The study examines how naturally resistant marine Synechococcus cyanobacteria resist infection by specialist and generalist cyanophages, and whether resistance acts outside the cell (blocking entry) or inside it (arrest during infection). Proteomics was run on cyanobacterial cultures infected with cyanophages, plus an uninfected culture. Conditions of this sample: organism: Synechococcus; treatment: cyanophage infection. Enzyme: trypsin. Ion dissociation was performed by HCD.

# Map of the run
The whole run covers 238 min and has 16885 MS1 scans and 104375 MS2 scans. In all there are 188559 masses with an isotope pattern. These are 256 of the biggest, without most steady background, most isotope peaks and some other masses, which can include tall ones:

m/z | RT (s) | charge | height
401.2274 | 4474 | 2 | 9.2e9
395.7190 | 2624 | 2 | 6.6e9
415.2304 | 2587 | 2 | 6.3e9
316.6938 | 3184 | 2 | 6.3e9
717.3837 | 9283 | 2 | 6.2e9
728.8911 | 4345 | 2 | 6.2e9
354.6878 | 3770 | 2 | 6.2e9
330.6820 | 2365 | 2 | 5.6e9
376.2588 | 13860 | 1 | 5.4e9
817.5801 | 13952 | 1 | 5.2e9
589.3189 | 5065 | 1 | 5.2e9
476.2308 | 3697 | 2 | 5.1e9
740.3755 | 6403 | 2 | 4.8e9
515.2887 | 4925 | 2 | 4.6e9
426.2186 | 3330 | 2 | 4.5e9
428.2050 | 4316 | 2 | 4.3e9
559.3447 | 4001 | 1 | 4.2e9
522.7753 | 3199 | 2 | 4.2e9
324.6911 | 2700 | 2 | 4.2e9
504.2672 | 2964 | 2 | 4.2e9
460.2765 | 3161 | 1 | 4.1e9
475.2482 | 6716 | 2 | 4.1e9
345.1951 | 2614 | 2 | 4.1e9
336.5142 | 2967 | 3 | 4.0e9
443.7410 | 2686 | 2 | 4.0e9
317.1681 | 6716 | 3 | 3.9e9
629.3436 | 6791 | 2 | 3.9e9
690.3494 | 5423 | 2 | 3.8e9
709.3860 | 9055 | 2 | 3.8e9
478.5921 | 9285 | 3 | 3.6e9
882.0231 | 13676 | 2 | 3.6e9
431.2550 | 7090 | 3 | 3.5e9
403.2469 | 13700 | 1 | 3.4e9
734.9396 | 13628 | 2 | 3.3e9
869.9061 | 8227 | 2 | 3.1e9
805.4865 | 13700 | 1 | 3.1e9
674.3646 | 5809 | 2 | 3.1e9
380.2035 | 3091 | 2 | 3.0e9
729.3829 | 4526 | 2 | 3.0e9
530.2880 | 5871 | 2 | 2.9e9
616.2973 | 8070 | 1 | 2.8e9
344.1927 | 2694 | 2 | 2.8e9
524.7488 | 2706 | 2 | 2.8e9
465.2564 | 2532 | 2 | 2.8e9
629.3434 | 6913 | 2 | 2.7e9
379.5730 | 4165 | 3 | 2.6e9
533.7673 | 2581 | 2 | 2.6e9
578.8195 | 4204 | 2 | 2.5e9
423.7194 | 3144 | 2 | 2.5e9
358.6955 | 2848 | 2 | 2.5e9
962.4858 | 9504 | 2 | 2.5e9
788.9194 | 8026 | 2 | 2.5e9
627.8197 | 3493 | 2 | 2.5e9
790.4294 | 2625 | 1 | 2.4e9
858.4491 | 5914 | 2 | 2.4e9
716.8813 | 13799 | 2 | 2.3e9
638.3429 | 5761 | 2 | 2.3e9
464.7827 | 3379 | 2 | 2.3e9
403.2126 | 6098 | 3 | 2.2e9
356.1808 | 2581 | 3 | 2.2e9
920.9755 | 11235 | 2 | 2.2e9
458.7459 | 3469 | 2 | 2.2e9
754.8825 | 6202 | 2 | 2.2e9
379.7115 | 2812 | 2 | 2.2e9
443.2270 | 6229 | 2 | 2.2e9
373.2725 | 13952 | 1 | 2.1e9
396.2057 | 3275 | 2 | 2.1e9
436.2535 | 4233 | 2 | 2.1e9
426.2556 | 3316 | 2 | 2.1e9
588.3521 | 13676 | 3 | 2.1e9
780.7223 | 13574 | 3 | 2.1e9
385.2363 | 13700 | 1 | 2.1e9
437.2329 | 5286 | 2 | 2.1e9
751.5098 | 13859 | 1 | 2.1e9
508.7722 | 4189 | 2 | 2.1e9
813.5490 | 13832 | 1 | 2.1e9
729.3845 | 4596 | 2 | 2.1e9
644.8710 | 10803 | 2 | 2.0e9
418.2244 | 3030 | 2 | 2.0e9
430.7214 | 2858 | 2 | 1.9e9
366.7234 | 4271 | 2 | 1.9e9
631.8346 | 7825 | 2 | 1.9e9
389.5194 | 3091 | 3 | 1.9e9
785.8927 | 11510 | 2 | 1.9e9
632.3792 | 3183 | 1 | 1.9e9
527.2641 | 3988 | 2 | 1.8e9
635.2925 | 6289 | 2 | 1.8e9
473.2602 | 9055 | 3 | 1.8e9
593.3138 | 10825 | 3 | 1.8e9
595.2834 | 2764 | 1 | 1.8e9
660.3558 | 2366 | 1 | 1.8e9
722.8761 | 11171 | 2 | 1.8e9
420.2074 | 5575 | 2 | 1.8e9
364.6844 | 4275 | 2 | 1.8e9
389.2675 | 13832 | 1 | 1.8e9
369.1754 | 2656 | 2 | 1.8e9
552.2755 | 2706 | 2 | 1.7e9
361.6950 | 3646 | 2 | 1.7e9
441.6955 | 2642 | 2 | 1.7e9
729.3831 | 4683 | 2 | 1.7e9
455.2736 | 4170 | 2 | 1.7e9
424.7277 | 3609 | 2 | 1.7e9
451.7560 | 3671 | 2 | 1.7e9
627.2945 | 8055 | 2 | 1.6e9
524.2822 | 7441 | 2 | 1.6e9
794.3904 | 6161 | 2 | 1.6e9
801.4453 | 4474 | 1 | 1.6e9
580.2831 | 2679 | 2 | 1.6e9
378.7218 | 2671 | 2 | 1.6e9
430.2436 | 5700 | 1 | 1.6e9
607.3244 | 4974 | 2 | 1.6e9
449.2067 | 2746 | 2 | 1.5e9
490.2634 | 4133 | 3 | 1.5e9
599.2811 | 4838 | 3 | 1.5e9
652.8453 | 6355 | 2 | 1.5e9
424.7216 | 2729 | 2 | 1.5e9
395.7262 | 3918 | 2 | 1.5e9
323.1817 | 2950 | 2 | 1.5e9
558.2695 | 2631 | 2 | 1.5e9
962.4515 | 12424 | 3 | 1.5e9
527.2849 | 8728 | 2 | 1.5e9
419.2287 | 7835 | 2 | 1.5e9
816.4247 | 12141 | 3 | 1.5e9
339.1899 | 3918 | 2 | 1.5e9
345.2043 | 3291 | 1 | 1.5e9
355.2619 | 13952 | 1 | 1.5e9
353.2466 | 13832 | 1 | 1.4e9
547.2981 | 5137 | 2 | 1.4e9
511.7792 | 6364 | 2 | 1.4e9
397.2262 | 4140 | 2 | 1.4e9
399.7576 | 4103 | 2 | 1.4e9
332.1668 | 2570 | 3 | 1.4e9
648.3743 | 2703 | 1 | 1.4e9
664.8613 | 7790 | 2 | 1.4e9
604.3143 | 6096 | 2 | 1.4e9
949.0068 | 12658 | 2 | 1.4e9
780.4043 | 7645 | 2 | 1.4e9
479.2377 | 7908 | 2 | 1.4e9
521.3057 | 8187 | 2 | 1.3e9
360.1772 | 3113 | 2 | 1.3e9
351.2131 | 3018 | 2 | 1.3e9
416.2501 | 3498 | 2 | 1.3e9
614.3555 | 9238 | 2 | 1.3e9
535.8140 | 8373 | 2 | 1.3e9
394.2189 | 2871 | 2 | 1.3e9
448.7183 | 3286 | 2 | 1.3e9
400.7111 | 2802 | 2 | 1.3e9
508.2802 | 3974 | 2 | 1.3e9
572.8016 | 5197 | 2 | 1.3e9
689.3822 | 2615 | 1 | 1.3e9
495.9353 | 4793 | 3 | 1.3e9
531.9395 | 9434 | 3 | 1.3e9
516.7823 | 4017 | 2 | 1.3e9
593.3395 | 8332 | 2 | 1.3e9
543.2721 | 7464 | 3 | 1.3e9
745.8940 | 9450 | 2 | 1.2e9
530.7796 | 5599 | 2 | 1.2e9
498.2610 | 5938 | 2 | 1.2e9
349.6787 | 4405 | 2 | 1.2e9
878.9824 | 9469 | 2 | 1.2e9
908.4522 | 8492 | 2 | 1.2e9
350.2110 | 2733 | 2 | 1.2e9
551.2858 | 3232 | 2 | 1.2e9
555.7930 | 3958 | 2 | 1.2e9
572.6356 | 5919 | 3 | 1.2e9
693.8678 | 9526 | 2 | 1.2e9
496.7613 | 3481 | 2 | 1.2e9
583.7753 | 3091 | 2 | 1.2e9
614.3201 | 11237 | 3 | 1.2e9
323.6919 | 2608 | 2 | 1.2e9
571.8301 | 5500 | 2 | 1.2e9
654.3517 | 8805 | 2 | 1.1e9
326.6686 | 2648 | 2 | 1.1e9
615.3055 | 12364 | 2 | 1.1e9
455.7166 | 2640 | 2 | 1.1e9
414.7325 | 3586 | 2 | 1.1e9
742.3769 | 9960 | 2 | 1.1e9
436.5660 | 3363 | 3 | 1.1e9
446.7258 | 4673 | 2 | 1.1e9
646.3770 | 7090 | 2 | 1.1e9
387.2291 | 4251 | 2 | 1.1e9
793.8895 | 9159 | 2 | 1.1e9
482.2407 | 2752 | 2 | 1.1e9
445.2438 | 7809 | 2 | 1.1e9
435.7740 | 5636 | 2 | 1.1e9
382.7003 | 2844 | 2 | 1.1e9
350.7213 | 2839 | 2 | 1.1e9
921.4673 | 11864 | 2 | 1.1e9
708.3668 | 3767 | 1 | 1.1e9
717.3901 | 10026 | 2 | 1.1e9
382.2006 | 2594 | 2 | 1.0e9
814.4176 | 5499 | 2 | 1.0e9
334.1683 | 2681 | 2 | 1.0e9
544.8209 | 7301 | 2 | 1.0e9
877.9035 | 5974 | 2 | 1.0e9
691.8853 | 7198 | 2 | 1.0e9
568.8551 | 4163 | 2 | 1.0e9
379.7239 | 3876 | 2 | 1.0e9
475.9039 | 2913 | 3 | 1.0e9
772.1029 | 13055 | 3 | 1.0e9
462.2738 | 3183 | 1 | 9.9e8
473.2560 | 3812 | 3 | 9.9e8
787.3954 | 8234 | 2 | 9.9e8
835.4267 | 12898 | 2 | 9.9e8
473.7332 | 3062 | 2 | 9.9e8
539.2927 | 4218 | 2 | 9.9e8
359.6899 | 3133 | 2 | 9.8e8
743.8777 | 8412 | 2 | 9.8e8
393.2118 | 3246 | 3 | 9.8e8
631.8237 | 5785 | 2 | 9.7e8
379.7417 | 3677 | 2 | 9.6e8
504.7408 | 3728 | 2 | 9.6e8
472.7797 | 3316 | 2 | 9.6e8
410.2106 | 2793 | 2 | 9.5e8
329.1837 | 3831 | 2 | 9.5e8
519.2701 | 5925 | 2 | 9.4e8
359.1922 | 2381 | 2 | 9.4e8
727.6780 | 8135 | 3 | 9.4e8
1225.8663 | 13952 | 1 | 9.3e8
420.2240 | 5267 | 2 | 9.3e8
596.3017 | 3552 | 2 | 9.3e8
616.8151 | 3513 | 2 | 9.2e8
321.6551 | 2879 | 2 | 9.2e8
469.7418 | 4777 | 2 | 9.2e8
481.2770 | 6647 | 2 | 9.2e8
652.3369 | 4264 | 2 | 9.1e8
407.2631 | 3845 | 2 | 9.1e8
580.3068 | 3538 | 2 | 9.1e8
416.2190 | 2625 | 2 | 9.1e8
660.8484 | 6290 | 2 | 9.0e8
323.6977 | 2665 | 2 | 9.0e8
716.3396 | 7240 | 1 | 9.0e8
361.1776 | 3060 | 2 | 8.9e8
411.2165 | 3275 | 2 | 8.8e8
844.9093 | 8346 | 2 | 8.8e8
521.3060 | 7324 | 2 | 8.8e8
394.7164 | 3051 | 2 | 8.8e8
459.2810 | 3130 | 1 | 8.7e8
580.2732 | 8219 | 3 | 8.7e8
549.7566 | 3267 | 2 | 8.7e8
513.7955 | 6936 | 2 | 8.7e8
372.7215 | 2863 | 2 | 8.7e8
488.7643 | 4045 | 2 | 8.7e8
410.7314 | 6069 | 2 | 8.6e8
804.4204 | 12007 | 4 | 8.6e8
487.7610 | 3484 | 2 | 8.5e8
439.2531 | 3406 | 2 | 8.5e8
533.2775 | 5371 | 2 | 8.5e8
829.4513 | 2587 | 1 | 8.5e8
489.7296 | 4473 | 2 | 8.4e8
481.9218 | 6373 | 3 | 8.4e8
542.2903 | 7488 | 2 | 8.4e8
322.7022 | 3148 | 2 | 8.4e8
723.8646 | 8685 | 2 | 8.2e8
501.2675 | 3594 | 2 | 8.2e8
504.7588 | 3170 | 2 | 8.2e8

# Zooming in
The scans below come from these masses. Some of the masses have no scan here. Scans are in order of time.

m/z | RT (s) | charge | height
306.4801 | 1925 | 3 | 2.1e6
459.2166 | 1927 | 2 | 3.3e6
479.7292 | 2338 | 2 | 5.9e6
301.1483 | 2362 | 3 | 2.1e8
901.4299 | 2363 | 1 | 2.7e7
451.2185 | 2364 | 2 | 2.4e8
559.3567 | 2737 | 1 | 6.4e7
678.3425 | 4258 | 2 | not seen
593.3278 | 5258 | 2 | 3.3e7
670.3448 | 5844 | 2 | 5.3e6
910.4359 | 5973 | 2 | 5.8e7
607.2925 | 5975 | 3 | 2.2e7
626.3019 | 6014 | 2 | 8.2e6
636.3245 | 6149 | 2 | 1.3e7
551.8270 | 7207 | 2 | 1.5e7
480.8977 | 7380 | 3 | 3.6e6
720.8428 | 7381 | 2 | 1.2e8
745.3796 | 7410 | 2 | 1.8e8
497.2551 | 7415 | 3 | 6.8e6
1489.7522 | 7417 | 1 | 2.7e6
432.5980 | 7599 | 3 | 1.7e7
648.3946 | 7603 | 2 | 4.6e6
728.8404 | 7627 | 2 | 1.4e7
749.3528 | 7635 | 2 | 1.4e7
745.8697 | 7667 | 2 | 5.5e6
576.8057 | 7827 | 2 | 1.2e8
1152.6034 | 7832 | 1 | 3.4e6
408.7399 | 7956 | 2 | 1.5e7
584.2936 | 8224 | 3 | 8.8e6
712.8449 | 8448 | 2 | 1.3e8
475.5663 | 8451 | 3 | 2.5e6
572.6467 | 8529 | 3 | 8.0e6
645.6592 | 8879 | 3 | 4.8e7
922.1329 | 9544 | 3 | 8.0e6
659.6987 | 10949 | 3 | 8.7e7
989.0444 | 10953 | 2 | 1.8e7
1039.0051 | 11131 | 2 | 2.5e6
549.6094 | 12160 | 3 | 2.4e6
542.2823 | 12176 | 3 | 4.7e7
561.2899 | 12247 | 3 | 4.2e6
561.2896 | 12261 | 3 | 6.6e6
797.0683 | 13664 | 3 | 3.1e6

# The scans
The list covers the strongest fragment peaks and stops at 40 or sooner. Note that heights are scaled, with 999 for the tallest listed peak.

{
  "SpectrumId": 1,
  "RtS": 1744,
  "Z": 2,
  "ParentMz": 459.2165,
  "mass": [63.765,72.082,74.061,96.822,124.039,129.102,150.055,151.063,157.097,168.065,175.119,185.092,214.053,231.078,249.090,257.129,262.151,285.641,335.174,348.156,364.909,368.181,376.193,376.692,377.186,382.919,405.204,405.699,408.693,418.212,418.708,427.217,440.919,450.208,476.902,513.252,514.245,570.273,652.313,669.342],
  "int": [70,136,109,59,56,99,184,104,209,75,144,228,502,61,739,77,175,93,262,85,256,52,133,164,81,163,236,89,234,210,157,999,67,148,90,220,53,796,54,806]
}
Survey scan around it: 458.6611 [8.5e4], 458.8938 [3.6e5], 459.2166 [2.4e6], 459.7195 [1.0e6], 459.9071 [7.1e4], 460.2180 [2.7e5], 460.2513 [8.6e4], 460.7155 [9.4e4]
Best hit: TM(ox)VGHNSR
Confidence in the match: 99%
Ions assigned: 72.082 -> immonium V; 74.061 -> a1; 129.102 -> int VG-CO; 157.097 -> int VG; 175.119 -> y1; 185.092 -> b2-CH4SO; 231.078 -> b2-H2O; 249.090 -> b2; 257.129 -> y4++; 262.151 -> y2; 285.641 -> y5++; 335.174 -> y6++; 348.156 -> b3; 376.193 -> y3; 376.692 -> y7-CH4SO++; 408.693 -> y7++; 427.217 -> p-CH4SO++; 450.208 -> p-H2O++; 513.252 -> y4; 570.273 -> y5; 652.313 -> y6-NH3; 669.342 -> y6

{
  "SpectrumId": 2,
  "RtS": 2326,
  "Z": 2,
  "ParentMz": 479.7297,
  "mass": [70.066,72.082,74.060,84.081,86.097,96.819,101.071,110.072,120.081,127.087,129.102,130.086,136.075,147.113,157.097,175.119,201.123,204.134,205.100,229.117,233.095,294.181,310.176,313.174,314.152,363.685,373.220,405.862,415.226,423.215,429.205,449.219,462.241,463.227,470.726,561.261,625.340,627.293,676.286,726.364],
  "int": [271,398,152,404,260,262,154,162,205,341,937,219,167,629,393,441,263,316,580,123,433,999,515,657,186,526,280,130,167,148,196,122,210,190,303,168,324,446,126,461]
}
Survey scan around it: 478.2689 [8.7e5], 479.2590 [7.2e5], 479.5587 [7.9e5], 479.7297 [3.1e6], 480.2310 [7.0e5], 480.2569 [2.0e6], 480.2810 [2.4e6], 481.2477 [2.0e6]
Best hit: TMVGH(cam)NSR
Confidence in the match: 60%
Ions assigned: 72.082 -> immonium V; 74.060 -> a1; 110.072 -> immonium H; 175.119 -> y1; 205.100 -> a2; 233.095 -> b2; 314.152 -> y5++; 363.685 -> y6++; 429.205 -> y7++; 470.726 -> p-H2O++; 627.293 -> y5; 726.364 -> y6

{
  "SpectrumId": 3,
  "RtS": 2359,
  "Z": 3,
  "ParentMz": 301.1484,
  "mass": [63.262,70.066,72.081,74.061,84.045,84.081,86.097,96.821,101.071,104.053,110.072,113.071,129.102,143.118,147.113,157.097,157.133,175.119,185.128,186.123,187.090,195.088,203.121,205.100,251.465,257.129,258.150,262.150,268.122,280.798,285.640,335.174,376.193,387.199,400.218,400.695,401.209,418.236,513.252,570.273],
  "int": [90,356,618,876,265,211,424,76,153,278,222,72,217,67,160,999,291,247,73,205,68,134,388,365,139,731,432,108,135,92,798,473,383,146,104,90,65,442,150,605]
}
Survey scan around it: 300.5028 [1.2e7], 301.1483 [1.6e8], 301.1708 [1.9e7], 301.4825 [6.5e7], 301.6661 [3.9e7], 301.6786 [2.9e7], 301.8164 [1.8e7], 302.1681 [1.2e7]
Against scan 1, the neutral mass is about 16.00 Da lighter. Recurring here: scan 1's y1, y2, y3, y4, y4++, y5, y5++ and y6++. Moved by the same mass, divided by the ion's charge: that scan's y7++ to 400.695.
Best hit: TMVGHNSR
Confidence in the match: 99%
Ions assigned: 72.081 -> immonium V; 74.061 -> a1; 104.053 -> immonium M; 110.072 -> immonium H; 129.102 -> int VG-CO; 157.097 -> int VG; 175.119 -> y1; 195.088 -> int GH; 205.100 -> a2; 257.129 -> y4++; 262.150 -> y2; 285.640 -> y5++; 335.174 -> y6++; 376.193 -> y3; 400.695 -> y7++; 513.252 -> y4; 570.273 -> y5

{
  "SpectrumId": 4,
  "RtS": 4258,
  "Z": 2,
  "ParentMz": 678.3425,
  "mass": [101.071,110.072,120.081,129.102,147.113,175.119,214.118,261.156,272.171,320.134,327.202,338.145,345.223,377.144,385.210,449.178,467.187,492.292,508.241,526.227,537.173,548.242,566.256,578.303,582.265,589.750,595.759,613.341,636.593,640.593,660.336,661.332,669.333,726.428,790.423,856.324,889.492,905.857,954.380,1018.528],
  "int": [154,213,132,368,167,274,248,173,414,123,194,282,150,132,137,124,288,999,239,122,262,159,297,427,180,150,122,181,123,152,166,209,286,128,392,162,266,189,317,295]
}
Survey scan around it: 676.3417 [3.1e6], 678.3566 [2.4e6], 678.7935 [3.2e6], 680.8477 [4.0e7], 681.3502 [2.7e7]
Best hit: EAHEVLAVAM(ox)NR
Confidence in the match: 90%
Ions assigned: 110.072 -> immonium H; 175.119 -> y1; 320.134 -> b3-H2O; 338.145 -> b3; 449.178 -> b4-H2O; 467.187 -> b4; 548.242 -> b5-H2O; 566.256 -> b5; 578.303 -> y10++; 613.341 -> y6-CH4SO; 661.332 -> b6-H2O; 669.333 -> p-H2O++; 726.428 -> y7-CH4SO; 790.423 -> y7; 889.492 -> y8; 1018.528 -> y9

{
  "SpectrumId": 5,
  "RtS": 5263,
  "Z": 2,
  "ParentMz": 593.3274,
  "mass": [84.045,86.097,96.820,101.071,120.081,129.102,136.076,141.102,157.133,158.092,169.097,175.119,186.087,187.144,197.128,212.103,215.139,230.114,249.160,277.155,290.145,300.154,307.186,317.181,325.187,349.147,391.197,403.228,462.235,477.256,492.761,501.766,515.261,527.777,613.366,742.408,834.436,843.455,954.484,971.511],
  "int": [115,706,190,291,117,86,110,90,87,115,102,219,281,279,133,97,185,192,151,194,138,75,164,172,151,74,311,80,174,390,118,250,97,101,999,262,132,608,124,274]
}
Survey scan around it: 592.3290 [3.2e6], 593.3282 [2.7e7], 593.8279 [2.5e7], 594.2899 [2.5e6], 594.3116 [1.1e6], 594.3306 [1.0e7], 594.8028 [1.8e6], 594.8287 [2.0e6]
Best hit: LTQTEPLIDR
Confidence in the match: 99%
Ions assigned: 84.045 -> immonium E-H2O; 86.097 -> immonium L/I; 101.071 -> immonium Q; 158.092 -> y1-NH3; 175.119 -> y1; 187.144 -> a2; 197.128 -> b2-H2O; 212.103 -> int TQ-H2O; 215.139 -> b2; 230.114 -> int TQ; 290.145 -> y2; 307.186 -> y5++; 325.187 -> b3-H2O; 403.228 -> y3; 477.256 -> y8-H2O++; 527.777 -> y9-H2O++; 613.366 -> y5; 742.408 -> y6; 843.455 -> y7; 954.484 -> y8-NH3; 971.511 -> y8

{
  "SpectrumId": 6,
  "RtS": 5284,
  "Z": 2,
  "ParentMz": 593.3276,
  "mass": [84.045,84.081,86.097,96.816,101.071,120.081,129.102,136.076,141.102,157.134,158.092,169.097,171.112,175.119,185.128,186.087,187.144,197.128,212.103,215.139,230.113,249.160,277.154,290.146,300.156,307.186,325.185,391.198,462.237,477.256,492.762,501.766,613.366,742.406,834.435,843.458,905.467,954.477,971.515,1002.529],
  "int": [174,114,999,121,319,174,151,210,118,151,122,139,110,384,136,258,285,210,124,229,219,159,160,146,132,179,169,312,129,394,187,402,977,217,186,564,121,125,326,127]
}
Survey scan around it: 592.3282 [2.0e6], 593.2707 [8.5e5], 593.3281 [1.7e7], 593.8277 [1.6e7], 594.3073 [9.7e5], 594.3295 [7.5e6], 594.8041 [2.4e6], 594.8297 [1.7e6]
The same precursor as scan 5 and at about the same time. Shared peaks include that scan's b2, y1, y2, y5, y5++, y6, y7 and y8.
Best hit: LTQTEPLIDR
Confidence in the match: 99%
Ions assigned: 84.045 -> immonium E-H2O; 86.097 -> immonium L/I; 101.071 -> immonium Q; 158.092 -> y1-NH3; 175.119 -> y1; 187.144 -> a2; 197.128 -> b2-H2O; 212.103 -> int TQ-H2O; 215.139 -> b2; 230.113 -> int TQ; 290.146 -> y2; 307.186 -> y5++; 325.185 -> b3-H2O; 477.256 -> y8-H2O++; 613.366 -> y5; 742.406 -> y6; 843.458 -> y7; 971.515 -> y8

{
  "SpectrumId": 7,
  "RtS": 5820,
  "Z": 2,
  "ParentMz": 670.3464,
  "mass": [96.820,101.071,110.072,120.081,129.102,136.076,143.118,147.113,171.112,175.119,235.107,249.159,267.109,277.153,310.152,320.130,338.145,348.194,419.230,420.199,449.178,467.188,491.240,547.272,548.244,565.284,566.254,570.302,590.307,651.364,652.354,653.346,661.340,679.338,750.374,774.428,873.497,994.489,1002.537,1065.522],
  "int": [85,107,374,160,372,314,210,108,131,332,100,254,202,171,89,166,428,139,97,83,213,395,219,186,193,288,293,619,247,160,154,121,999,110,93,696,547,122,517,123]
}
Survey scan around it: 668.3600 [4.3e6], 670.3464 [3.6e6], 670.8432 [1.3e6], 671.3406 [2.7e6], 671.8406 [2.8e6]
Relative to scan 4, this peptide measures about 15.99 Da lighter. Shared peaks include that scan's b3, b4, b5 and y1. Shifted by that mass, divided by the ion's charge: that scan's y7 to 774.428, y8 to 873.497, y9 to 1002.537, y10++ to 570.302.
Best hit: EAHEVLAVAMNR
Confidence in the match: 90%
Ions assigned: 110.072 -> immonium H; 143.118 -> int AV-CO; 171.112 -> int AV; 175.119 -> y1; 267.109 -> int HE; 310.152 -> a3; 338.145 -> b3; 420.199 -> y3; 449.178 -> b4-H2O; 467.188 -> b4; 491.240 -> y4; 548.244 -> b5-H2O; 566.254 -> b5; 570.302 -> y10++; 590.307 -> y5; 661.340 -> y6; 679.338 -> b6; 750.374 -> b7; 774.428 -> y7; 873.497 -> y8; 1002.537 -> y9

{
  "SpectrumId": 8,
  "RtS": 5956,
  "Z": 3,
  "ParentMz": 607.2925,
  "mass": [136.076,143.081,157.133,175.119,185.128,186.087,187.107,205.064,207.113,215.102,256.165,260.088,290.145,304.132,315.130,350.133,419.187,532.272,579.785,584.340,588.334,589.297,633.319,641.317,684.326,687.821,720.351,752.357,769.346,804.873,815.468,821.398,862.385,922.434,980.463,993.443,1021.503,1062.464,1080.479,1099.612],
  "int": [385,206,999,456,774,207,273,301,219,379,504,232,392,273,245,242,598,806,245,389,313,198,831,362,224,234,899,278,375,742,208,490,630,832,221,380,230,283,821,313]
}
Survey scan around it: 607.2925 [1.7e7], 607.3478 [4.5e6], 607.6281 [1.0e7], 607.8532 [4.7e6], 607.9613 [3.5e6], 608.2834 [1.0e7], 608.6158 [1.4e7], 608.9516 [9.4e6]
Best hit: ALAAGQEVSGDTSTLEDR
Confidence in the match: 99%
Ions assigned: 143.081 -> int AA; 157.133 -> a2; 175.119 -> y1; 185.128 -> b2; 186.087 -> int GQ; 187.107 -> int VS; 256.165 -> b3; 260.088 -> int SGD; 290.145 -> y2; 315.130 -> int GQE; 419.187 -> y3; 532.272 -> y4; 633.319 -> y5; 720.351 -> y6; 821.398 -> y7; 993.443 -> y9; 1062.464 -> y10-H2O; 1080.479 -> y10

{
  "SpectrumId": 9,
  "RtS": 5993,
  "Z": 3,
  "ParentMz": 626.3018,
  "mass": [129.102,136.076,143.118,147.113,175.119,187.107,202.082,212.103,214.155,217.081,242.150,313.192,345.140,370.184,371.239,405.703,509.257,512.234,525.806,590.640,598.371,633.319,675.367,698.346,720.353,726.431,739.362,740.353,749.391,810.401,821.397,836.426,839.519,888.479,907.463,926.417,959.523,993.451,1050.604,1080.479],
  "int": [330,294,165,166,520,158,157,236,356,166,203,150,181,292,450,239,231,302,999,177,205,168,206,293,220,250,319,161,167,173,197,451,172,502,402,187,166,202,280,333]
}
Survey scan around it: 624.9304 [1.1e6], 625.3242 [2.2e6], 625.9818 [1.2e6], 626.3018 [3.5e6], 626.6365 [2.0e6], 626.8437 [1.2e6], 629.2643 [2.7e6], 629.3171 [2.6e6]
Against scan 8, the neutral mass is about 57.03 Da heavier. Recurring here: scan 8's y1, y5, y6, y7, y9 and y10. Moved by the same mass: scan 8's b2 to 242.150.
Best hit: (cam)-ALAAGQEVSGDTSTLEDR
Confidence in the match: 65%
Ions assigned: 175.119 -> y1; 214.155 -> a2; 242.150 -> b2; 633.319 -> y5; 698.346 -> b7; 720.353 -> y6; 821.397 -> y7; 993.451 -> y9; 1080.479 -> y10

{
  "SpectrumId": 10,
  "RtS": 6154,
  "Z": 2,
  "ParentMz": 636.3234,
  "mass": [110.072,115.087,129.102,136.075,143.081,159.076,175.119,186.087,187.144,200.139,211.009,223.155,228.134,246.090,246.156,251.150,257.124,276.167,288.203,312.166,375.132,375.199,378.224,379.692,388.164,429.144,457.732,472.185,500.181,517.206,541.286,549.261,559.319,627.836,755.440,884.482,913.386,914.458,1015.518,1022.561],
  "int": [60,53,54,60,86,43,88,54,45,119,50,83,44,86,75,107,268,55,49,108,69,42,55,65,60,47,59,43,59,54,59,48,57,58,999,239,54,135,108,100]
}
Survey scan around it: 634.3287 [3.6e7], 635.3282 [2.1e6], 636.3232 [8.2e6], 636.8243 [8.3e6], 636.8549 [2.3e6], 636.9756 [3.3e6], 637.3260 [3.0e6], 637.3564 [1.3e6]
Best hit: AANMEPVALEAR
Confidence in the match: 99%
Ions assigned: 115.087 -> a2; 143.081 -> b2; 175.119 -> y1; 186.087 -> int AN; 246.090 -> int NM; 246.156 -> y2; 257.124 -> b3; 375.132 -> int NME; 375.199 -> y3; 378.224 -> y7++; 388.164 -> b4; 472.185 -> int NMEP; 500.181 -> b5-NH3; 517.206 -> b5; 559.319 -> y5; 755.440 -> y7; 884.482 -> y8; 1015.518 -> y9

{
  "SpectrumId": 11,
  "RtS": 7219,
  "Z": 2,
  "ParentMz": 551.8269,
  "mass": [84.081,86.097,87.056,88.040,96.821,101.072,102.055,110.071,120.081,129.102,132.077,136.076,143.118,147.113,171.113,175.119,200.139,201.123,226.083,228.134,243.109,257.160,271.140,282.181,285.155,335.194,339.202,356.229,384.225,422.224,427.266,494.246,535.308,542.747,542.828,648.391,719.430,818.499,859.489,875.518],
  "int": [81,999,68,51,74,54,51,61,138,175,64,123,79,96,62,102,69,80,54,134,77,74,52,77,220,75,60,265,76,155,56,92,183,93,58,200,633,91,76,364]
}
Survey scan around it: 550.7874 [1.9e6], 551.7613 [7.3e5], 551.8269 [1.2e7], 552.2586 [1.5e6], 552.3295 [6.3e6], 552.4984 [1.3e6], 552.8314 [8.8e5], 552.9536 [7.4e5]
Best hit: GGLGVAIISTSK
Confidence in the match: 99%
Ions assigned: 84.081 -> immonium K-NH3; 86.097 -> immonium L/I; 87.056 -> a2; 129.102 -> y1-H2O; 143.118 -> int GL-CO; 147.113 -> y1; 171.113 -> int GL; 200.139 -> a3; 201.123 -> int IS; 228.134 -> b3; 257.160 -> a4; 285.155 -> b4; 335.194 -> y3; 356.229 -> a5; 384.225 -> b5; 422.224 -> y4; 535.308 -> y5; 648.391 -> y6; 719.430 -> y7; 818.499 -> y8; 875.518 -> y9

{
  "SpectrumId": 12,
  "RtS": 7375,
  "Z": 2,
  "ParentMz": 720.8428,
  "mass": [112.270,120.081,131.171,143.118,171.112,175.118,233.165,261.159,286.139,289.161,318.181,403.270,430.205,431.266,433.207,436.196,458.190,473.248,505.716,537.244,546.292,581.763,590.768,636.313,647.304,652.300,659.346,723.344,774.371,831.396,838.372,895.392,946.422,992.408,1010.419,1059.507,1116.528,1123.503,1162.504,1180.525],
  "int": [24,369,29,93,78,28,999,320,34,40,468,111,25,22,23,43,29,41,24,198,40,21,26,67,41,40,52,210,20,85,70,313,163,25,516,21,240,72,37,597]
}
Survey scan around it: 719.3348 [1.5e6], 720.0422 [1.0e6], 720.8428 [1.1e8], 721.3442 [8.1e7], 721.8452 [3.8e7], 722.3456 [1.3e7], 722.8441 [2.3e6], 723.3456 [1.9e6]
Best hit: FIGLDGDSVTM(ox)NR
Confidence in the match: 99%
Ions assigned: 120.081 -> immonium F; 143.118 -> int IG-CO; 171.112 -> int IG; 175.118 -> y1; 233.165 -> a2; 261.159 -> b2; 286.139 -> int GLD; 289.161 -> y2; 318.181 -> b3; 403.270 -> a4; 431.266 -> b4; 436.196 -> y3; 473.248 -> y4-CH4SO; 505.716 -> y9++; 537.244 -> y4; 546.292 -> b5; 581.763 -> y11-H2O++; 590.768 -> y11++; 636.313 -> y5; 647.304 -> y12++; 659.346 -> y6-CH4SO; 723.344 -> y6; 774.371 -> y7-CH4SO; 831.396 -> y8-CH4SO; 838.372 -> y7; 895.392 -> y8; 946.422 -> y9-CH4SO; 992.408 -> y9-H2O; 1010.419 -> y9; 1059.507 -> y10-CH4SO; 1116.528 -> y11-CH4SO; 1123.503 -> y10; 1162.504 -> y11-H2O; 1180.525 -> y11

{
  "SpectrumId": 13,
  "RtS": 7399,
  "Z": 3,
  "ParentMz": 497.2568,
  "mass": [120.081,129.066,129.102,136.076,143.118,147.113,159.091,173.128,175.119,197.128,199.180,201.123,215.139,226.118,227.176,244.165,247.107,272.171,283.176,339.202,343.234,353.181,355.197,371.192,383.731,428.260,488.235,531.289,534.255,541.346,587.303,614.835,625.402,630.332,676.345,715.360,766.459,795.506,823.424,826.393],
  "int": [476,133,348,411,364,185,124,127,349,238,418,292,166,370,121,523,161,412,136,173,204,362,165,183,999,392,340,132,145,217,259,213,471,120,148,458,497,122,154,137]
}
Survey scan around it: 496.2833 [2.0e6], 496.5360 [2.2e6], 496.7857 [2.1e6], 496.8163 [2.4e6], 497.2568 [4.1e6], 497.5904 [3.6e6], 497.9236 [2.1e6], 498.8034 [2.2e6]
Best hit: ELQYLQGAVDEPK
Confidence in the match: 99%
Ions assigned: 129.102 -> y1-H2O; 136.076 -> immonium Y; 147.113 -> y1; 215.139 -> a2; 244.165 -> y2; 353.181 -> b3-H2O; 355.197 -> y3-H2O; 371.192 -> b3; 488.235 -> y4; 534.255 -> b4; 587.303 -> y5; 715.360 -> y7; 826.393 -> y8-NH3

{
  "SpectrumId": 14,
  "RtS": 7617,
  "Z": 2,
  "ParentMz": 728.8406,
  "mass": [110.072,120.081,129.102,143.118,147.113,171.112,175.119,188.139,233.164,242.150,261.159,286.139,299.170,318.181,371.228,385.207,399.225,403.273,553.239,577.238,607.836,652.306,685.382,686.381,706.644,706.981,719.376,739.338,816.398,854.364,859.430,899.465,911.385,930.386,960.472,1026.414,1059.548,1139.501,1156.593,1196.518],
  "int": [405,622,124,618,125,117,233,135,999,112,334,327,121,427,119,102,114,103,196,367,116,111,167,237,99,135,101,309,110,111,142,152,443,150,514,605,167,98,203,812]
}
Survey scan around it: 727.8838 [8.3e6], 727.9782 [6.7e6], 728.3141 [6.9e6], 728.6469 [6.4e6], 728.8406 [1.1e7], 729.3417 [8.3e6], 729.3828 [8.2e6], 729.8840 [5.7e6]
Compared with scan 12, the neutral mass is about 16.00 Da heavier. Recurring here: scan 12's b2, b3 and y1. Shifted by that mass: scan 12's y4 to 553.239, y5 to 652.306, y6 to 739.338, y7 to 854.364, y8 to 911.385.
Best hit: FIGLDGDSVTM(diox)NR
Confidence in the match: 85%
Ions assigned: 120.081 -> immonium F; 143.118 -> int IG-CO; 171.112 -> int IG; 175.119 -> y1; 233.164 -> a2; 261.159 -> b2; 286.139 -> int GLD; 318.181 -> b3; 399.225 -> int IGLD; 553.239 -> y4; 652.306 -> y5; 739.338 -> y6; 854.364 -> y7; 911.385 -> y8; 1026.414 -> y9; 1139.501 -> y10; 1196.518 -> y11

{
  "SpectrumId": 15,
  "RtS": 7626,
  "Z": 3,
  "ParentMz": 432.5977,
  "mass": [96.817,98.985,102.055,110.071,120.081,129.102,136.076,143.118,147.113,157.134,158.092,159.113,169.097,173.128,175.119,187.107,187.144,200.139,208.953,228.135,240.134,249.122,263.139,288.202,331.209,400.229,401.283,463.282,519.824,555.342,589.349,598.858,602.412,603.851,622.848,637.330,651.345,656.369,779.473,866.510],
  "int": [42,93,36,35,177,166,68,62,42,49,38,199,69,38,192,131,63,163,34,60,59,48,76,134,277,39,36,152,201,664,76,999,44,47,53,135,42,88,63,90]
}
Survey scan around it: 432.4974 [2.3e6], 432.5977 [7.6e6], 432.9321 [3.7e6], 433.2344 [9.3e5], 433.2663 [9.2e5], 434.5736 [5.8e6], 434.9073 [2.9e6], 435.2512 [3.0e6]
Best hit: VSALLRPLDGVR
Confidence in the match: 99%
Ions assigned: 158.092 -> y1-NH3; 159.113 -> a2; 169.097 -> b2-H2O; 175.119 -> y1; 187.107 -> b2; 240.134 -> b3-H2O; 331.209 -> y3; 463.282 -> y8++; 519.824 -> y9++; 555.342 -> y10++; 598.858 -> y11++; 656.369 -> y6

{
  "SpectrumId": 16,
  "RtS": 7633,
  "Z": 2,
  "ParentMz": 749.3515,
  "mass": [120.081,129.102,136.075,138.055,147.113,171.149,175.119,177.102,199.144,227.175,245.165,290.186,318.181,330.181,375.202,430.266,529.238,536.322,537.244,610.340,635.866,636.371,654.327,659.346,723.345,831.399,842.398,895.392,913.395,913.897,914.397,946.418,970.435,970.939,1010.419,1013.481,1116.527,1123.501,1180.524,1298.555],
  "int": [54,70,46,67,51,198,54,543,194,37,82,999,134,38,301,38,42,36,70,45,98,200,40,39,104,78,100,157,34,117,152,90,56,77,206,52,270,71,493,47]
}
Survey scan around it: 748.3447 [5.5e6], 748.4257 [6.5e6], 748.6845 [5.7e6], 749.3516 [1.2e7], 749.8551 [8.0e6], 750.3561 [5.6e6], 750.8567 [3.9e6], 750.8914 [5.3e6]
Compared with scan 12, this peptide measures about 57.02 Da heavier. Recurring here: that scan's y1, y4, y6, y8, y9, y10 and y11. Moved by the same mass: that scan's b2 to 318.181, b3 to 375.202.
Best hit: (cam)-FIGLDGDSVTM(ox)NR
Confidence in the match: 70%
Ions assigned: 120.081 -> immonium F; 175.119 -> y1; 177.102 -> a1; 290.186 -> a2; 318.181 -> b2; 375.202 -> b3; 537.244 -> y4; 659.346 -> y6-CH4SO; 723.345 -> y6; 831.399 -> y8-CH4SO; 895.392 -> y8; 946.418 -> y9-CH4SO; 1010.419 -> y9; 1116.527 -> y11-CH4SO; 1123.501 -> y10; 1180.524 -> y11

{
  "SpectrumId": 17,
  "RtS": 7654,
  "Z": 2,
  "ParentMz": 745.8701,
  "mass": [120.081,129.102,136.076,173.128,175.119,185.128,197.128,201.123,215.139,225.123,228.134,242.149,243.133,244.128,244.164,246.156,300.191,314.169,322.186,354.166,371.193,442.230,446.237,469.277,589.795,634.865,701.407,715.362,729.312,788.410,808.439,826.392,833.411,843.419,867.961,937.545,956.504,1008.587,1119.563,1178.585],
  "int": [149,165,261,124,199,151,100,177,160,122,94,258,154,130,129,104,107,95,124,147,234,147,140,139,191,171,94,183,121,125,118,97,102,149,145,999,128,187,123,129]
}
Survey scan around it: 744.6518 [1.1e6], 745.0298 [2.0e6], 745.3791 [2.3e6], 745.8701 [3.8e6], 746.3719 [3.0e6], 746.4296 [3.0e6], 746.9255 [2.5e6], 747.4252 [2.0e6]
Best hit: ELQ(deam)YLQGAVDEPK
Confidence in the match: 90%
Lower-ranked matches: ELQYLQGAVDEPK at M+1 (5%)
Ions assigned (first sequence): 129.102 -> y1-H2O; 136.076 -> immonium Y; 215.139 -> a2; 225.123 -> b2-H2O; 228.134 -> int GAV; 243.133 -> b2; 244.164 -> y2; 354.166 -> b3-H2O; 715.362 -> y7; 826.392 -> y8-NH3; 833.411 -> b7; 843.419 -> y8; 956.504 -> y9; 1119.563 -> y10

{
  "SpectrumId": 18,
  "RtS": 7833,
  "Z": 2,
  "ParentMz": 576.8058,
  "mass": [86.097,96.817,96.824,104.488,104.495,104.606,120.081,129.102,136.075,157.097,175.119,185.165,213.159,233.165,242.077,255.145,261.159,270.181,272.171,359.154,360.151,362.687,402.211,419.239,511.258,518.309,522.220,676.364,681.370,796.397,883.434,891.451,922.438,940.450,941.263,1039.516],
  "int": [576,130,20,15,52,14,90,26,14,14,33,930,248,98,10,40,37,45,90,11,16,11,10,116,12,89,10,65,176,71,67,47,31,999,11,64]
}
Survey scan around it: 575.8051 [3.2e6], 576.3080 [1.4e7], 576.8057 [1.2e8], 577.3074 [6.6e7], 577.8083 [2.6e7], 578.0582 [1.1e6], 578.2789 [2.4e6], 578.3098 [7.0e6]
Best hit: LVGSDYVFPR
Confidence in the match: 99%
Ions assigned: 86.097 -> immonium L/I; 120.081 -> immonium F; 129.102 -> int VG-CO; 136.075 -> immonium Y; 157.097 -> int VG; 175.119 -> y1; 185.165 -> a2; 213.159 -> b2; 255.145 -> y2-NH3; 270.181 -> b3; 272.171 -> y2; 359.154 -> int VGSD; 402.211 -> y3-NH3; 419.239 -> y3; 511.258 -> y9-H2O++; 518.309 -> y4; 681.370 -> y5; 796.397 -> y6; 883.434 -> y7; 922.438 -> y8-H2O; 940.450 -> y8; 1039.516 -> y9

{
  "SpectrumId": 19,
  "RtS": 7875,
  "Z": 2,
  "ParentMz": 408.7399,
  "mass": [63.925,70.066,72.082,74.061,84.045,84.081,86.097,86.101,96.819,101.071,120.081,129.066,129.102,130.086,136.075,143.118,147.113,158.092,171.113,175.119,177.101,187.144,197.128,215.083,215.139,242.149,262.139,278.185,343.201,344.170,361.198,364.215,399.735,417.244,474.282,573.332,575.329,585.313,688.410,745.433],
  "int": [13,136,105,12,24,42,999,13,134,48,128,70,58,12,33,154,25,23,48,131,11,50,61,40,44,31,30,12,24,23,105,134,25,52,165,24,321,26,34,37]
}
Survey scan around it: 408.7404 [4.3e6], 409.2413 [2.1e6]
Best hit: AGLTLWR
Confidence in the match: 99%
Ions assigned: 74.061 -> immonium T; 86.097 -> immonium L/I; 101.071 -> a2; 129.066 -> b2; 143.118 -> int GL-CO; 158.092 -> y1-NH3; 171.113 -> int GL; 175.119 -> y1; 187.144 -> int LT-CO; 197.128 -> int LT-H2O; 215.139 -> int LT; 242.149 -> b3; 343.201 -> b4; 344.170 -> y2-NH3; 361.198 -> y2; 364.215 -> y6-H2O++; 399.735 -> p-H2O++; 474.282 -> y3; 575.329 -> y4; 688.410 -> y5; 745.433 -> y6

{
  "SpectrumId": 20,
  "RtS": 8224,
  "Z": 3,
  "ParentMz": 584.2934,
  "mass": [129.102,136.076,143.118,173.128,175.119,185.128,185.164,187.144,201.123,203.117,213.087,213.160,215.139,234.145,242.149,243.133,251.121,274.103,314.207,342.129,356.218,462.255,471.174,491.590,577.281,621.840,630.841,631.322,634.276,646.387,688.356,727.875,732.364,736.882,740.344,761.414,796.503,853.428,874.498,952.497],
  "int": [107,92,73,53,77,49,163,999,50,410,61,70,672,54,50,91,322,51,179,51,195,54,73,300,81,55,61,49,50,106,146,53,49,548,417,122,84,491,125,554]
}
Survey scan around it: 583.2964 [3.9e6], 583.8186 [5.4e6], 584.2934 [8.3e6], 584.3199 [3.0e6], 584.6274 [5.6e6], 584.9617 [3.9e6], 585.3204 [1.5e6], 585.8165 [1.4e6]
Best hit: FMPDEEKLDSGLITR
Confidence in the match: 99%
Ions assigned: 175.119 -> y1; 251.121 -> a2; 342.129 -> int PDE; 471.174 -> int PDEE; 491.590 -> y13+++; 621.840 -> y11-H2O++; 630.841 -> y11++; 646.387 -> y6; 688.356 -> y12++; 727.875 -> y13-H2O++; 736.882 -> y13++; 761.414 -> y7; 874.498 -> y8

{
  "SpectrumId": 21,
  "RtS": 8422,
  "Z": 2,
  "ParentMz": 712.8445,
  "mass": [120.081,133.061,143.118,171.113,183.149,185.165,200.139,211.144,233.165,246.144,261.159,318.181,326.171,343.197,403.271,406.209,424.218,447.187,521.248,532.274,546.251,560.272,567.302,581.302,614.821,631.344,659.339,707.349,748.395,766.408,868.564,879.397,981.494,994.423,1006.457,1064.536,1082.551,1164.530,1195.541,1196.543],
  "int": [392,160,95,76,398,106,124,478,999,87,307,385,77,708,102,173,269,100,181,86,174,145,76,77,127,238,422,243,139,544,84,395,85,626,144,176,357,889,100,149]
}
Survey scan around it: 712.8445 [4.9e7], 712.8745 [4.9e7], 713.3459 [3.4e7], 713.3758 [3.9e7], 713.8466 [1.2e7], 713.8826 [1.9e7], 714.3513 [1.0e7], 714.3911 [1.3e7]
Against scan 12, the neutral mass is about 16.00 Da lighter. Recurring here: that scan's b2 and b3. Moved by the same mass: scan 12's y4 to 521.248, y6 to 707.349, y8 to 879.397, y9 to 994.423, y11 to 1164.530.
Best hit: FIGLDGDSVTMNR
Confidence in the match: 99%
Ions assigned: 120.081 -> immonium F; 143.118 -> int IG-CO; 171.113 -> int IG; 233.165 -> a2; 261.159 -> b2; 318.181 -> b3; 521.248 -> y4; 707.349 -> y6; 879.397 -> y8; 994.423 -> y9; 1164.530 -> y11
Probable co-eluting peptide: LPEGYVPPAGTPLN [z=2] - 133.061 -> y1; 211.144 -> b2; 246.144 -> y2; 343.197 -> y3; 560.272 -> b5; 659.339 -> b6; 766.408 -> y8; 1082.551 -> b11

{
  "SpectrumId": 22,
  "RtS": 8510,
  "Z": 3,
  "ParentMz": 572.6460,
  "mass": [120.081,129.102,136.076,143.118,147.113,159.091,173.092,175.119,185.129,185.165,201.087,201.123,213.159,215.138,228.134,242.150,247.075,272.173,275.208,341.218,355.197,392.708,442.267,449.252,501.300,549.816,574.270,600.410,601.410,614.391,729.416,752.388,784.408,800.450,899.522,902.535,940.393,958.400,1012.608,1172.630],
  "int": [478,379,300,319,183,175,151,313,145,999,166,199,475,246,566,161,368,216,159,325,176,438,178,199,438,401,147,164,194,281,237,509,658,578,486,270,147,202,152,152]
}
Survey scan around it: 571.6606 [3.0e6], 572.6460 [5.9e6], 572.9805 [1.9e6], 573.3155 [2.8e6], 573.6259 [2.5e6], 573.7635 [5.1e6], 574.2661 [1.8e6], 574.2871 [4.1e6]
Best hit: VLTTEC(cam)IVADLPEKK
Confidence in the match: 99%
Ions assigned: 129.102 -> y1-H2O; 147.113 -> y1; 185.165 -> a2; 213.159 -> b2; 242.150 -> y4-H2O++; 275.208 -> y2; 355.197 -> int PEK; 501.300 -> y4; 614.391 -> y5; 729.416 -> y6; 752.388 -> y13++; 800.450 -> y7; 899.522 -> y8; 1012.608 -> y9; 1172.630 -> y10

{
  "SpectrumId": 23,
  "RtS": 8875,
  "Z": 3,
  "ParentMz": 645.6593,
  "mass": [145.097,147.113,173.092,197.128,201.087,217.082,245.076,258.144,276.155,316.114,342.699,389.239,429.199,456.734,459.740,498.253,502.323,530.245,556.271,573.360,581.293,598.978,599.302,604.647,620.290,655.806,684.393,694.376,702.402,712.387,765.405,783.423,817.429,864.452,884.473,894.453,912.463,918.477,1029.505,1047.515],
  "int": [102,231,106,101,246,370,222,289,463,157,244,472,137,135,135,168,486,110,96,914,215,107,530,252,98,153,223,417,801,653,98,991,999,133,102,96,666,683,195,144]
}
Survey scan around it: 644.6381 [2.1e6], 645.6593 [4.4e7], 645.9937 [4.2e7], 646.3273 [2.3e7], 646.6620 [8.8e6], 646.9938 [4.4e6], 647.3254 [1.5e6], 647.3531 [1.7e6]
Best hit: not identified

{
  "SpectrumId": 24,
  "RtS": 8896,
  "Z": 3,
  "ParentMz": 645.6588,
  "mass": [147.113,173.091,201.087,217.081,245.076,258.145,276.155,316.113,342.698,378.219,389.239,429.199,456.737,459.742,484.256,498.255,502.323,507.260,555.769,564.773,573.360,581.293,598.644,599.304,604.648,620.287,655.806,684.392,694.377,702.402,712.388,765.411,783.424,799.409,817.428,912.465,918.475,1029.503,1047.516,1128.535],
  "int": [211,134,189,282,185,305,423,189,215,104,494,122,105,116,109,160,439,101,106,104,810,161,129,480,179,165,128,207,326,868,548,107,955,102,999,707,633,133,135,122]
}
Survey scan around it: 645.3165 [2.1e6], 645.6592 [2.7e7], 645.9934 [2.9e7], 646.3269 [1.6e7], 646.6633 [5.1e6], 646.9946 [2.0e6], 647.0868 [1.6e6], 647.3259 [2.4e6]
Best hit: no reliable match

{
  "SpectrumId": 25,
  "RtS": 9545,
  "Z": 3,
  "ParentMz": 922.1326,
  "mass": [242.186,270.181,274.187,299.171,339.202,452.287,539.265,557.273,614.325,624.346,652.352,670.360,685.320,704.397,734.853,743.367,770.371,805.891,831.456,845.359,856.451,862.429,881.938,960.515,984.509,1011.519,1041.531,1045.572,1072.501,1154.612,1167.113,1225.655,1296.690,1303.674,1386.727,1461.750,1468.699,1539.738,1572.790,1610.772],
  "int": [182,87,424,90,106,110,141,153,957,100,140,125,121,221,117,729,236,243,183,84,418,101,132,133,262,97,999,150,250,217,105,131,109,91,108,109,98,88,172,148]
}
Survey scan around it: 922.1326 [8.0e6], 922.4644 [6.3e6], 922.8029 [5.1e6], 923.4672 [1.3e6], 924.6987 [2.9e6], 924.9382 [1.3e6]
Best hit: SASDANEAVARPEAVAALGQLEPAGDVR
Confidence in the match: 99%
Ions assigned: 274.187 -> y2; 299.171 -> int LGQ; 614.325 -> y6; 685.320 -> b14++; 734.853 -> b15++; 743.367 -> y7; 770.371 -> b16++; 805.891 -> b17++; 845.359 -> b9; 856.451 -> y8; 862.429 -> b18++; 881.938 -> b19-H2O++; 960.515 -> y19++; 984.509 -> y9; 1011.519 -> b21++; 1041.531 -> y10; 1045.572 -> y21++; 1072.501 -> b11; 1154.612 -> y11; 1167.113 -> y23++; 1225.655 -> y12; 1296.690 -> y13; 1468.699 -> b15; 1539.738 -> b16; 1610.772 -> b17

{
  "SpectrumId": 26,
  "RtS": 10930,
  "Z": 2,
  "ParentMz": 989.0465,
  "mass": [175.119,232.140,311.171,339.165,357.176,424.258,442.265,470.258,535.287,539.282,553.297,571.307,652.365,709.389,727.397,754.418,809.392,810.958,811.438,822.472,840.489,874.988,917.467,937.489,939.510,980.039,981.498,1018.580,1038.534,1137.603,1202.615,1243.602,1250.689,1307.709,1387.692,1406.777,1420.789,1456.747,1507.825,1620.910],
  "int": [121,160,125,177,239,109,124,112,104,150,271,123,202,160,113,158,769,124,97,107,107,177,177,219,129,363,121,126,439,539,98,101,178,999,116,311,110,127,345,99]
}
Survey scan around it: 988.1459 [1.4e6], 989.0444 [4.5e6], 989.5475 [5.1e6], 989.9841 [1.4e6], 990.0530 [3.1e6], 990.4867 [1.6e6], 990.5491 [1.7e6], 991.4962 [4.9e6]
Best hit: EVGALTVGIVTKPFGFEGR
Confidence in the match: 99%
Ions assigned: 175.119 -> y1; 232.140 -> y2; 339.165 -> b4-H2O; 357.176 -> b4; 442.265 -> a5; 470.258 -> b5; 553.297 -> b6-H2O; 571.307 -> b6; 652.365 -> b7-H2O; 709.389 -> b8-H2O; 727.397 -> b8; 754.418 -> y14++; 809.392 -> y7; 810.958 -> y15++; 822.472 -> b9-H2O; 840.489 -> b9; 874.988 -> y17++; 937.489 -> y8; 980.039 -> p-H2O++; 1038.534 -> y9; 1137.603 -> y10; 1250.689 -> y11; 1307.709 -> y12; 1406.777 -> y13; 1507.825 -> y14; 1620.910 -> y15

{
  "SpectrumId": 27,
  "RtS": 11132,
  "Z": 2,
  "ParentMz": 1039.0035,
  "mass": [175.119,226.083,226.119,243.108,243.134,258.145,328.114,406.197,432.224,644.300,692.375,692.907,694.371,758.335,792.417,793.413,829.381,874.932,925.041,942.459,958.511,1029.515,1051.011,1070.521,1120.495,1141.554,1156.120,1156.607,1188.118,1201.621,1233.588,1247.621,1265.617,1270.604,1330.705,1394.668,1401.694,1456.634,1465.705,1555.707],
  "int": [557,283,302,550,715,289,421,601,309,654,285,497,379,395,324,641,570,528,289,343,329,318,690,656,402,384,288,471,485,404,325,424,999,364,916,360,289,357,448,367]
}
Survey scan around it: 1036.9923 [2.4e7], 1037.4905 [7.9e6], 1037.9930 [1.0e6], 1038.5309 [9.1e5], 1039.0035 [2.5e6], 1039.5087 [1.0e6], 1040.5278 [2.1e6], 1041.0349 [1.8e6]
Best hit: AFAAMAELEAGAIANPDEQR at M+2
Confidence in the match: 90%
Ions assigned: 175.119 -> y1; 432.224 -> y3; 644.300 -> y5; 758.335 -> y6; 829.381 -> y7; 942.459 -> y8; 1070.521 -> y10; 1141.554 -> y11; 1270.604 -> y12

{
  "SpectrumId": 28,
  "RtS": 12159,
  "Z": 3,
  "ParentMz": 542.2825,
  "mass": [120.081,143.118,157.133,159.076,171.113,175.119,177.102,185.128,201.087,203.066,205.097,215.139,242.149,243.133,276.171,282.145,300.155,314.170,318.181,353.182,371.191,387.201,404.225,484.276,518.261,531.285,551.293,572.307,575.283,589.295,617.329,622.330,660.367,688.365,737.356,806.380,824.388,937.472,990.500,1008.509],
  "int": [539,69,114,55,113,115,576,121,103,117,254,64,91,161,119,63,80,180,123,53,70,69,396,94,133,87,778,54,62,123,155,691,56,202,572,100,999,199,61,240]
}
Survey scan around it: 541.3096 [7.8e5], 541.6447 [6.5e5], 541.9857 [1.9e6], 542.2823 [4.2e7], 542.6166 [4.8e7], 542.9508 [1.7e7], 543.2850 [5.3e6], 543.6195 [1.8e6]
Best hit: GFIEAVALSDAFQTR
Confidence in the match: 99%
Ions assigned: 120.081 -> immonium F; 143.118 -> int AV-CO; 157.133 -> int AL-CO; 171.113 -> int AV; 175.119 -> y1; 177.102 -> a2; 185.128 -> int AL; 201.087 -> int EA; 203.066 -> int SD; 205.097 -> b2; 215.139 -> int IE-CO; 242.149 -> int AVA; 243.133 -> int IE; 282.145 -> int EAV-H2O; 300.155 -> int EAV; 314.170 -> int IEA; 318.181 -> b3; 371.191 -> int EAVA; 387.201 -> y3-NH3; 404.225 -> y3; 518.261 -> b5; 551.293 -> y4; 617.329 -> b6; 622.330 -> y5; 660.367 -> a7; 688.365 -> b7; 737.356 -> y6; 806.380 -> y7-H2O; 824.388 -> y7; 937.472 -> y8; 990.500 -> y9-H2O; 1008.509 -> y9

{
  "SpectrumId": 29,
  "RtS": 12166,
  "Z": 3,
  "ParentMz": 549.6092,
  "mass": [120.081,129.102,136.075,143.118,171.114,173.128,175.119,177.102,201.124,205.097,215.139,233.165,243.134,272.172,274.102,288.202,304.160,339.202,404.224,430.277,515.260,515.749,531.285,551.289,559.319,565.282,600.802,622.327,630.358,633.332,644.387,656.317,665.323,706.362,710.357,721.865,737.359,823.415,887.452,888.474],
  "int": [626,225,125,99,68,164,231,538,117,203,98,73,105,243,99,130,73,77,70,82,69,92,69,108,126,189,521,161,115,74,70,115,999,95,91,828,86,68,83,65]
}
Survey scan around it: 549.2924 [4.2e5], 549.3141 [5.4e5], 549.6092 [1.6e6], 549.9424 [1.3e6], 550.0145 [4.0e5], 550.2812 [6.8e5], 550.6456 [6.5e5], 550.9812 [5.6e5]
Compared with scan 28, this peptide measures about 21.98 Da heavier. The peaks in common include scan 28's b2, y1, y3, y4 and y5.
Best hit: GFIEAVALSDAFQTR, carrying a sodium ion in place of a proton (+21.982 Da) at an undetermined site
Confidence in the match: 90%
Ions assigned: 120.081 -> immonium F; 143.118 -> int AV-CO; 171.114 -> int AV; 173.128 -> int LS-CO; 175.119 -> y1; 177.102 -> a2; 201.124 -> int LS; 205.097 -> b2; 215.139 -> int IE-CO; 243.134 -> int IE; 404.224 -> y3; 515.749 -> y9++; 551.289 -> y4; 565.282 -> y10++; 600.802 -> y11++; 622.327 -> y5; 656.317 -> y12-H2O++; 665.323 -> y12++; 721.865 -> y13++; 888.474 -> b9

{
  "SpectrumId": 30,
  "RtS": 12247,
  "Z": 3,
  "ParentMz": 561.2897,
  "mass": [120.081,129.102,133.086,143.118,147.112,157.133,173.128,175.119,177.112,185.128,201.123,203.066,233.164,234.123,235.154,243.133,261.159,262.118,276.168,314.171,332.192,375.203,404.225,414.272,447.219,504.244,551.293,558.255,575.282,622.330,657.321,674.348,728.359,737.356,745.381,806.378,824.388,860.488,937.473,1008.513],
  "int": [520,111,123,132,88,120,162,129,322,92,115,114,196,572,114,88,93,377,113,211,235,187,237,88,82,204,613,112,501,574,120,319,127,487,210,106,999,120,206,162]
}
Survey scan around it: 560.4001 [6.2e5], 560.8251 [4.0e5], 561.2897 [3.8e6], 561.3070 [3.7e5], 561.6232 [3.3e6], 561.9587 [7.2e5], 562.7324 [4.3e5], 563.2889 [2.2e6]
Relative to scan 28, the neutral mass is about 57.02 Da heavier. Recurring here: scan 28's y1, y3, y4, y5, y6, y7, y8 and y9. Moved by the same mass: that scan's b2 to 262.118, b3 to 375.203, b5 to 575.282, b6 to 674.348, b7 to 745.381.
Best hit: (cam)-GFIEAVALSDAFQTR
Confidence in the match: 70%
Ions assigned: 120.081 -> immonium F; 157.133 -> int AL-CO; 173.128 -> int LS-CO; 175.119 -> y1; 185.128 -> int AL; 201.123 -> int LS; 203.066 -> int SD; 233.164 -> int FI-CO; 234.123 -> a2; 243.133 -> int IE; 261.159 -> int FI; 262.118 -> b2; 276.168 -> y2; 314.171 -> int IEA; 375.203 -> b3; 404.225 -> y3; 504.244 -> b4; 551.293 -> y4; 575.282 -> b5; 622.330 -> y5; 674.348 -> b6; 737.356 -> y6; 745.381 -> b7; 806.378 -> y7-H2O; 824.388 -> y7; 937.473 -> y8; 1008.513 -> y9

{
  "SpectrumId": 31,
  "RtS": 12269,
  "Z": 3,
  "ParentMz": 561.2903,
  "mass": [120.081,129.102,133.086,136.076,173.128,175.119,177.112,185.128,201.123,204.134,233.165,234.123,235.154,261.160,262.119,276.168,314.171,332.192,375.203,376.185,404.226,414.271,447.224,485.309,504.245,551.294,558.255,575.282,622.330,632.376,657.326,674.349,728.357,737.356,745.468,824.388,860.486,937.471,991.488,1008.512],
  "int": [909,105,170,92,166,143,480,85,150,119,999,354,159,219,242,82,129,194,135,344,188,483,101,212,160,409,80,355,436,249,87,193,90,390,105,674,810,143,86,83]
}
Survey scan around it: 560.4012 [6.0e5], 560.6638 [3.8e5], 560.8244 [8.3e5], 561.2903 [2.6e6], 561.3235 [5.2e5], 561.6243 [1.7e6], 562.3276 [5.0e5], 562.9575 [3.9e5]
Relative to scan 28, this peptide measures about 57.02 Da heavier. The peaks in common include scan 28's y1, y3, y4, y5, y6, y7, y8 and y9. Moved by the same mass: that scan's b2 to 262.119, b3 to 375.203, b5 to 575.282, b6 to 674.349.
Best hit: (cam)-GFIEAVALSDAFQTR
Confidence in the match: 70%
Ions assigned: 120.081 -> immonium F; 173.128 -> int LS-CO; 175.119 -> y1; 185.128 -> int AL; 201.123 -> int LS; 233.165 -> int FI-CO; 234.123 -> a2; 261.160 -> int FI; 262.119 -> b2; 276.168 -> y2; 314.171 -> int IEA; 375.203 -> b3; 404.226 -> y3; 504.245 -> b4; 551.294 -> y4; 575.282 -> b5; 622.330 -> y5; 674.349 -> b6; 737.356 -> y6; 824.388 -> y7; 937.471 -> y8; 991.488 -> y9-NH3; 1008.512 -> y9

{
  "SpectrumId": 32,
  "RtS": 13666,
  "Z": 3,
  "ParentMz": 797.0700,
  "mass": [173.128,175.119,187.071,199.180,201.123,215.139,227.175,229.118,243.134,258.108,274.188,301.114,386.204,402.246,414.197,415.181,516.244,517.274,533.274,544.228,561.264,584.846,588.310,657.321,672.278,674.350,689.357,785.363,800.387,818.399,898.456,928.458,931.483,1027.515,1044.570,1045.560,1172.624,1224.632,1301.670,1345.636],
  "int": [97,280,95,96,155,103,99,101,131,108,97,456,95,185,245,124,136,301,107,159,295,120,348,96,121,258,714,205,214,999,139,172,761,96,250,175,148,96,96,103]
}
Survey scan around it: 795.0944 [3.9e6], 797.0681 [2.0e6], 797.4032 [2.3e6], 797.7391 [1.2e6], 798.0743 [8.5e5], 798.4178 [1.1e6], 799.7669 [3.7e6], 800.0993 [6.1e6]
Best hit: GDQLFIGEDLEQLLETADQVR
Confidence in the match: 99%
Ions assigned: 175.119 -> y1; 187.071 -> int GE; 199.180 -> int LL-CO; 201.123 -> int DL-CO; 215.139 -> int LE-CO; 227.175 -> int LL; 229.118 -> int DL; 243.134 -> int LE; 258.108 -> int EQ; 274.188 -> y2; 301.114 -> b3; 386.204 -> a4; 402.246 -> y3; 414.197 -> b4; 415.181 -> int IGED; 517.274 -> y4; 533.274 -> a5; 561.264 -> b5; 588.310 -> y5; 657.321 -> b6-NH3; 674.350 -> b6; 689.357 -> y6; 800.387 -> y7-H2O; 818.399 -> y7; 931.483 -> y8; 1044.570 -> y9; 1172.624 -> y10; 1301.670 -> y11; 1345.636 -> b12

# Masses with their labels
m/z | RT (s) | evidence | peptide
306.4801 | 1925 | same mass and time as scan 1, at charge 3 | TM(ox)VGHNSR
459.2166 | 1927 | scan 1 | TM(ox)VGHNSR
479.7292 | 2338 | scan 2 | TMVGH(cam)NSR (uncertain)
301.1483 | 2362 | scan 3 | TMVGHNSR
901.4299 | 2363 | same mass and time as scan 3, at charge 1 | TMVGHNSR
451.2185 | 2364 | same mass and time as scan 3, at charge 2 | TMVGHNSR
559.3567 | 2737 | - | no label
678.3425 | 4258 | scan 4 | EAHEVLAVAM(ox)NR
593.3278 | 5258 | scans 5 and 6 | LTQTEPLIDR
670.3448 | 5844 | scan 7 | EAHEVLAVAMNR
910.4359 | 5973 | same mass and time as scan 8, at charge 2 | ALAAGQEVSGDTSTLEDR
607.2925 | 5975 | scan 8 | ALAAGQEVSGDTSTLEDR
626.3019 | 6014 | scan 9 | (cam)-ALAAGQEVSGDTSTLEDR (uncertain)
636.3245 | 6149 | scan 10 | AANMEPVALEAR
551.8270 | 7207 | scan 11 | GGLGVAIISTSK
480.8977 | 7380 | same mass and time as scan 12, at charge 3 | FIGLDGDSVTM(ox)NR
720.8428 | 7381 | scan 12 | FIGLDGDSVTM(ox)NR
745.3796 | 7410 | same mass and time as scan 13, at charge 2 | ELQYLQGAVDEPK
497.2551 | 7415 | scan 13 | ELQYLQGAVDEPK
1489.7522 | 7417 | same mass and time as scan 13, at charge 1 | ELQYLQGAVDEPK
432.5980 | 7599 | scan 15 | VSALLRPLDGVR
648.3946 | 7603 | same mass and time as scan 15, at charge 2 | VSALLRPLDGVR
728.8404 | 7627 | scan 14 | FIGLDGDSVTM(diox)NR
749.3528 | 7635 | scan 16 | (cam)-FIGLDGDSVTM(ox)NR (uncertain)
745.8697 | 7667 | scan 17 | ELQ(deam)YLQGAVDEPK
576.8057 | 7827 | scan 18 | LVGSDYVFPR
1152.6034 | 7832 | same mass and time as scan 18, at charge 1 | LVGSDYVFPR
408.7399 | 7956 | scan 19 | AGLTLWR
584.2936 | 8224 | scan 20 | FMPDEEKLDSGLITR
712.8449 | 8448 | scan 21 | FIGLDGDSVTMNR
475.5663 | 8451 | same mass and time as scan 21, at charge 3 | FIGLDGDSVTMNR
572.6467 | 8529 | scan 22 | VLTTEC(cam)IVADLPEKK
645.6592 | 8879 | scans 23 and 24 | no label
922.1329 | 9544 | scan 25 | SASDANEAVARPEAVAALGQLEPAGDVR
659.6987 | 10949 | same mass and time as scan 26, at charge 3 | EVGALTVGIVTKPFGFEGR
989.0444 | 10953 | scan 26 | EVGALTVGIVTKPFGFEGR
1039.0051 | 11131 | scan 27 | AFAAMAELEAGAIANPDEQR at M+2
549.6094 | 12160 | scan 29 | GFIEAVALSDAFQTR and a sodium ion in place of a proton (+21.982 Da), position not fixed by the fragments
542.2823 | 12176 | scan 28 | GFIEAVALSDAFQTR
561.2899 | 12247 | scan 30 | (cam)-GFIEAVALSDAFQTR (uncertain)
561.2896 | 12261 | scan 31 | (cam)-GFIEAVALSDAFQTR (uncertain)
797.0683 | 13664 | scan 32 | GDQLFIGEDLEQLLETADQVR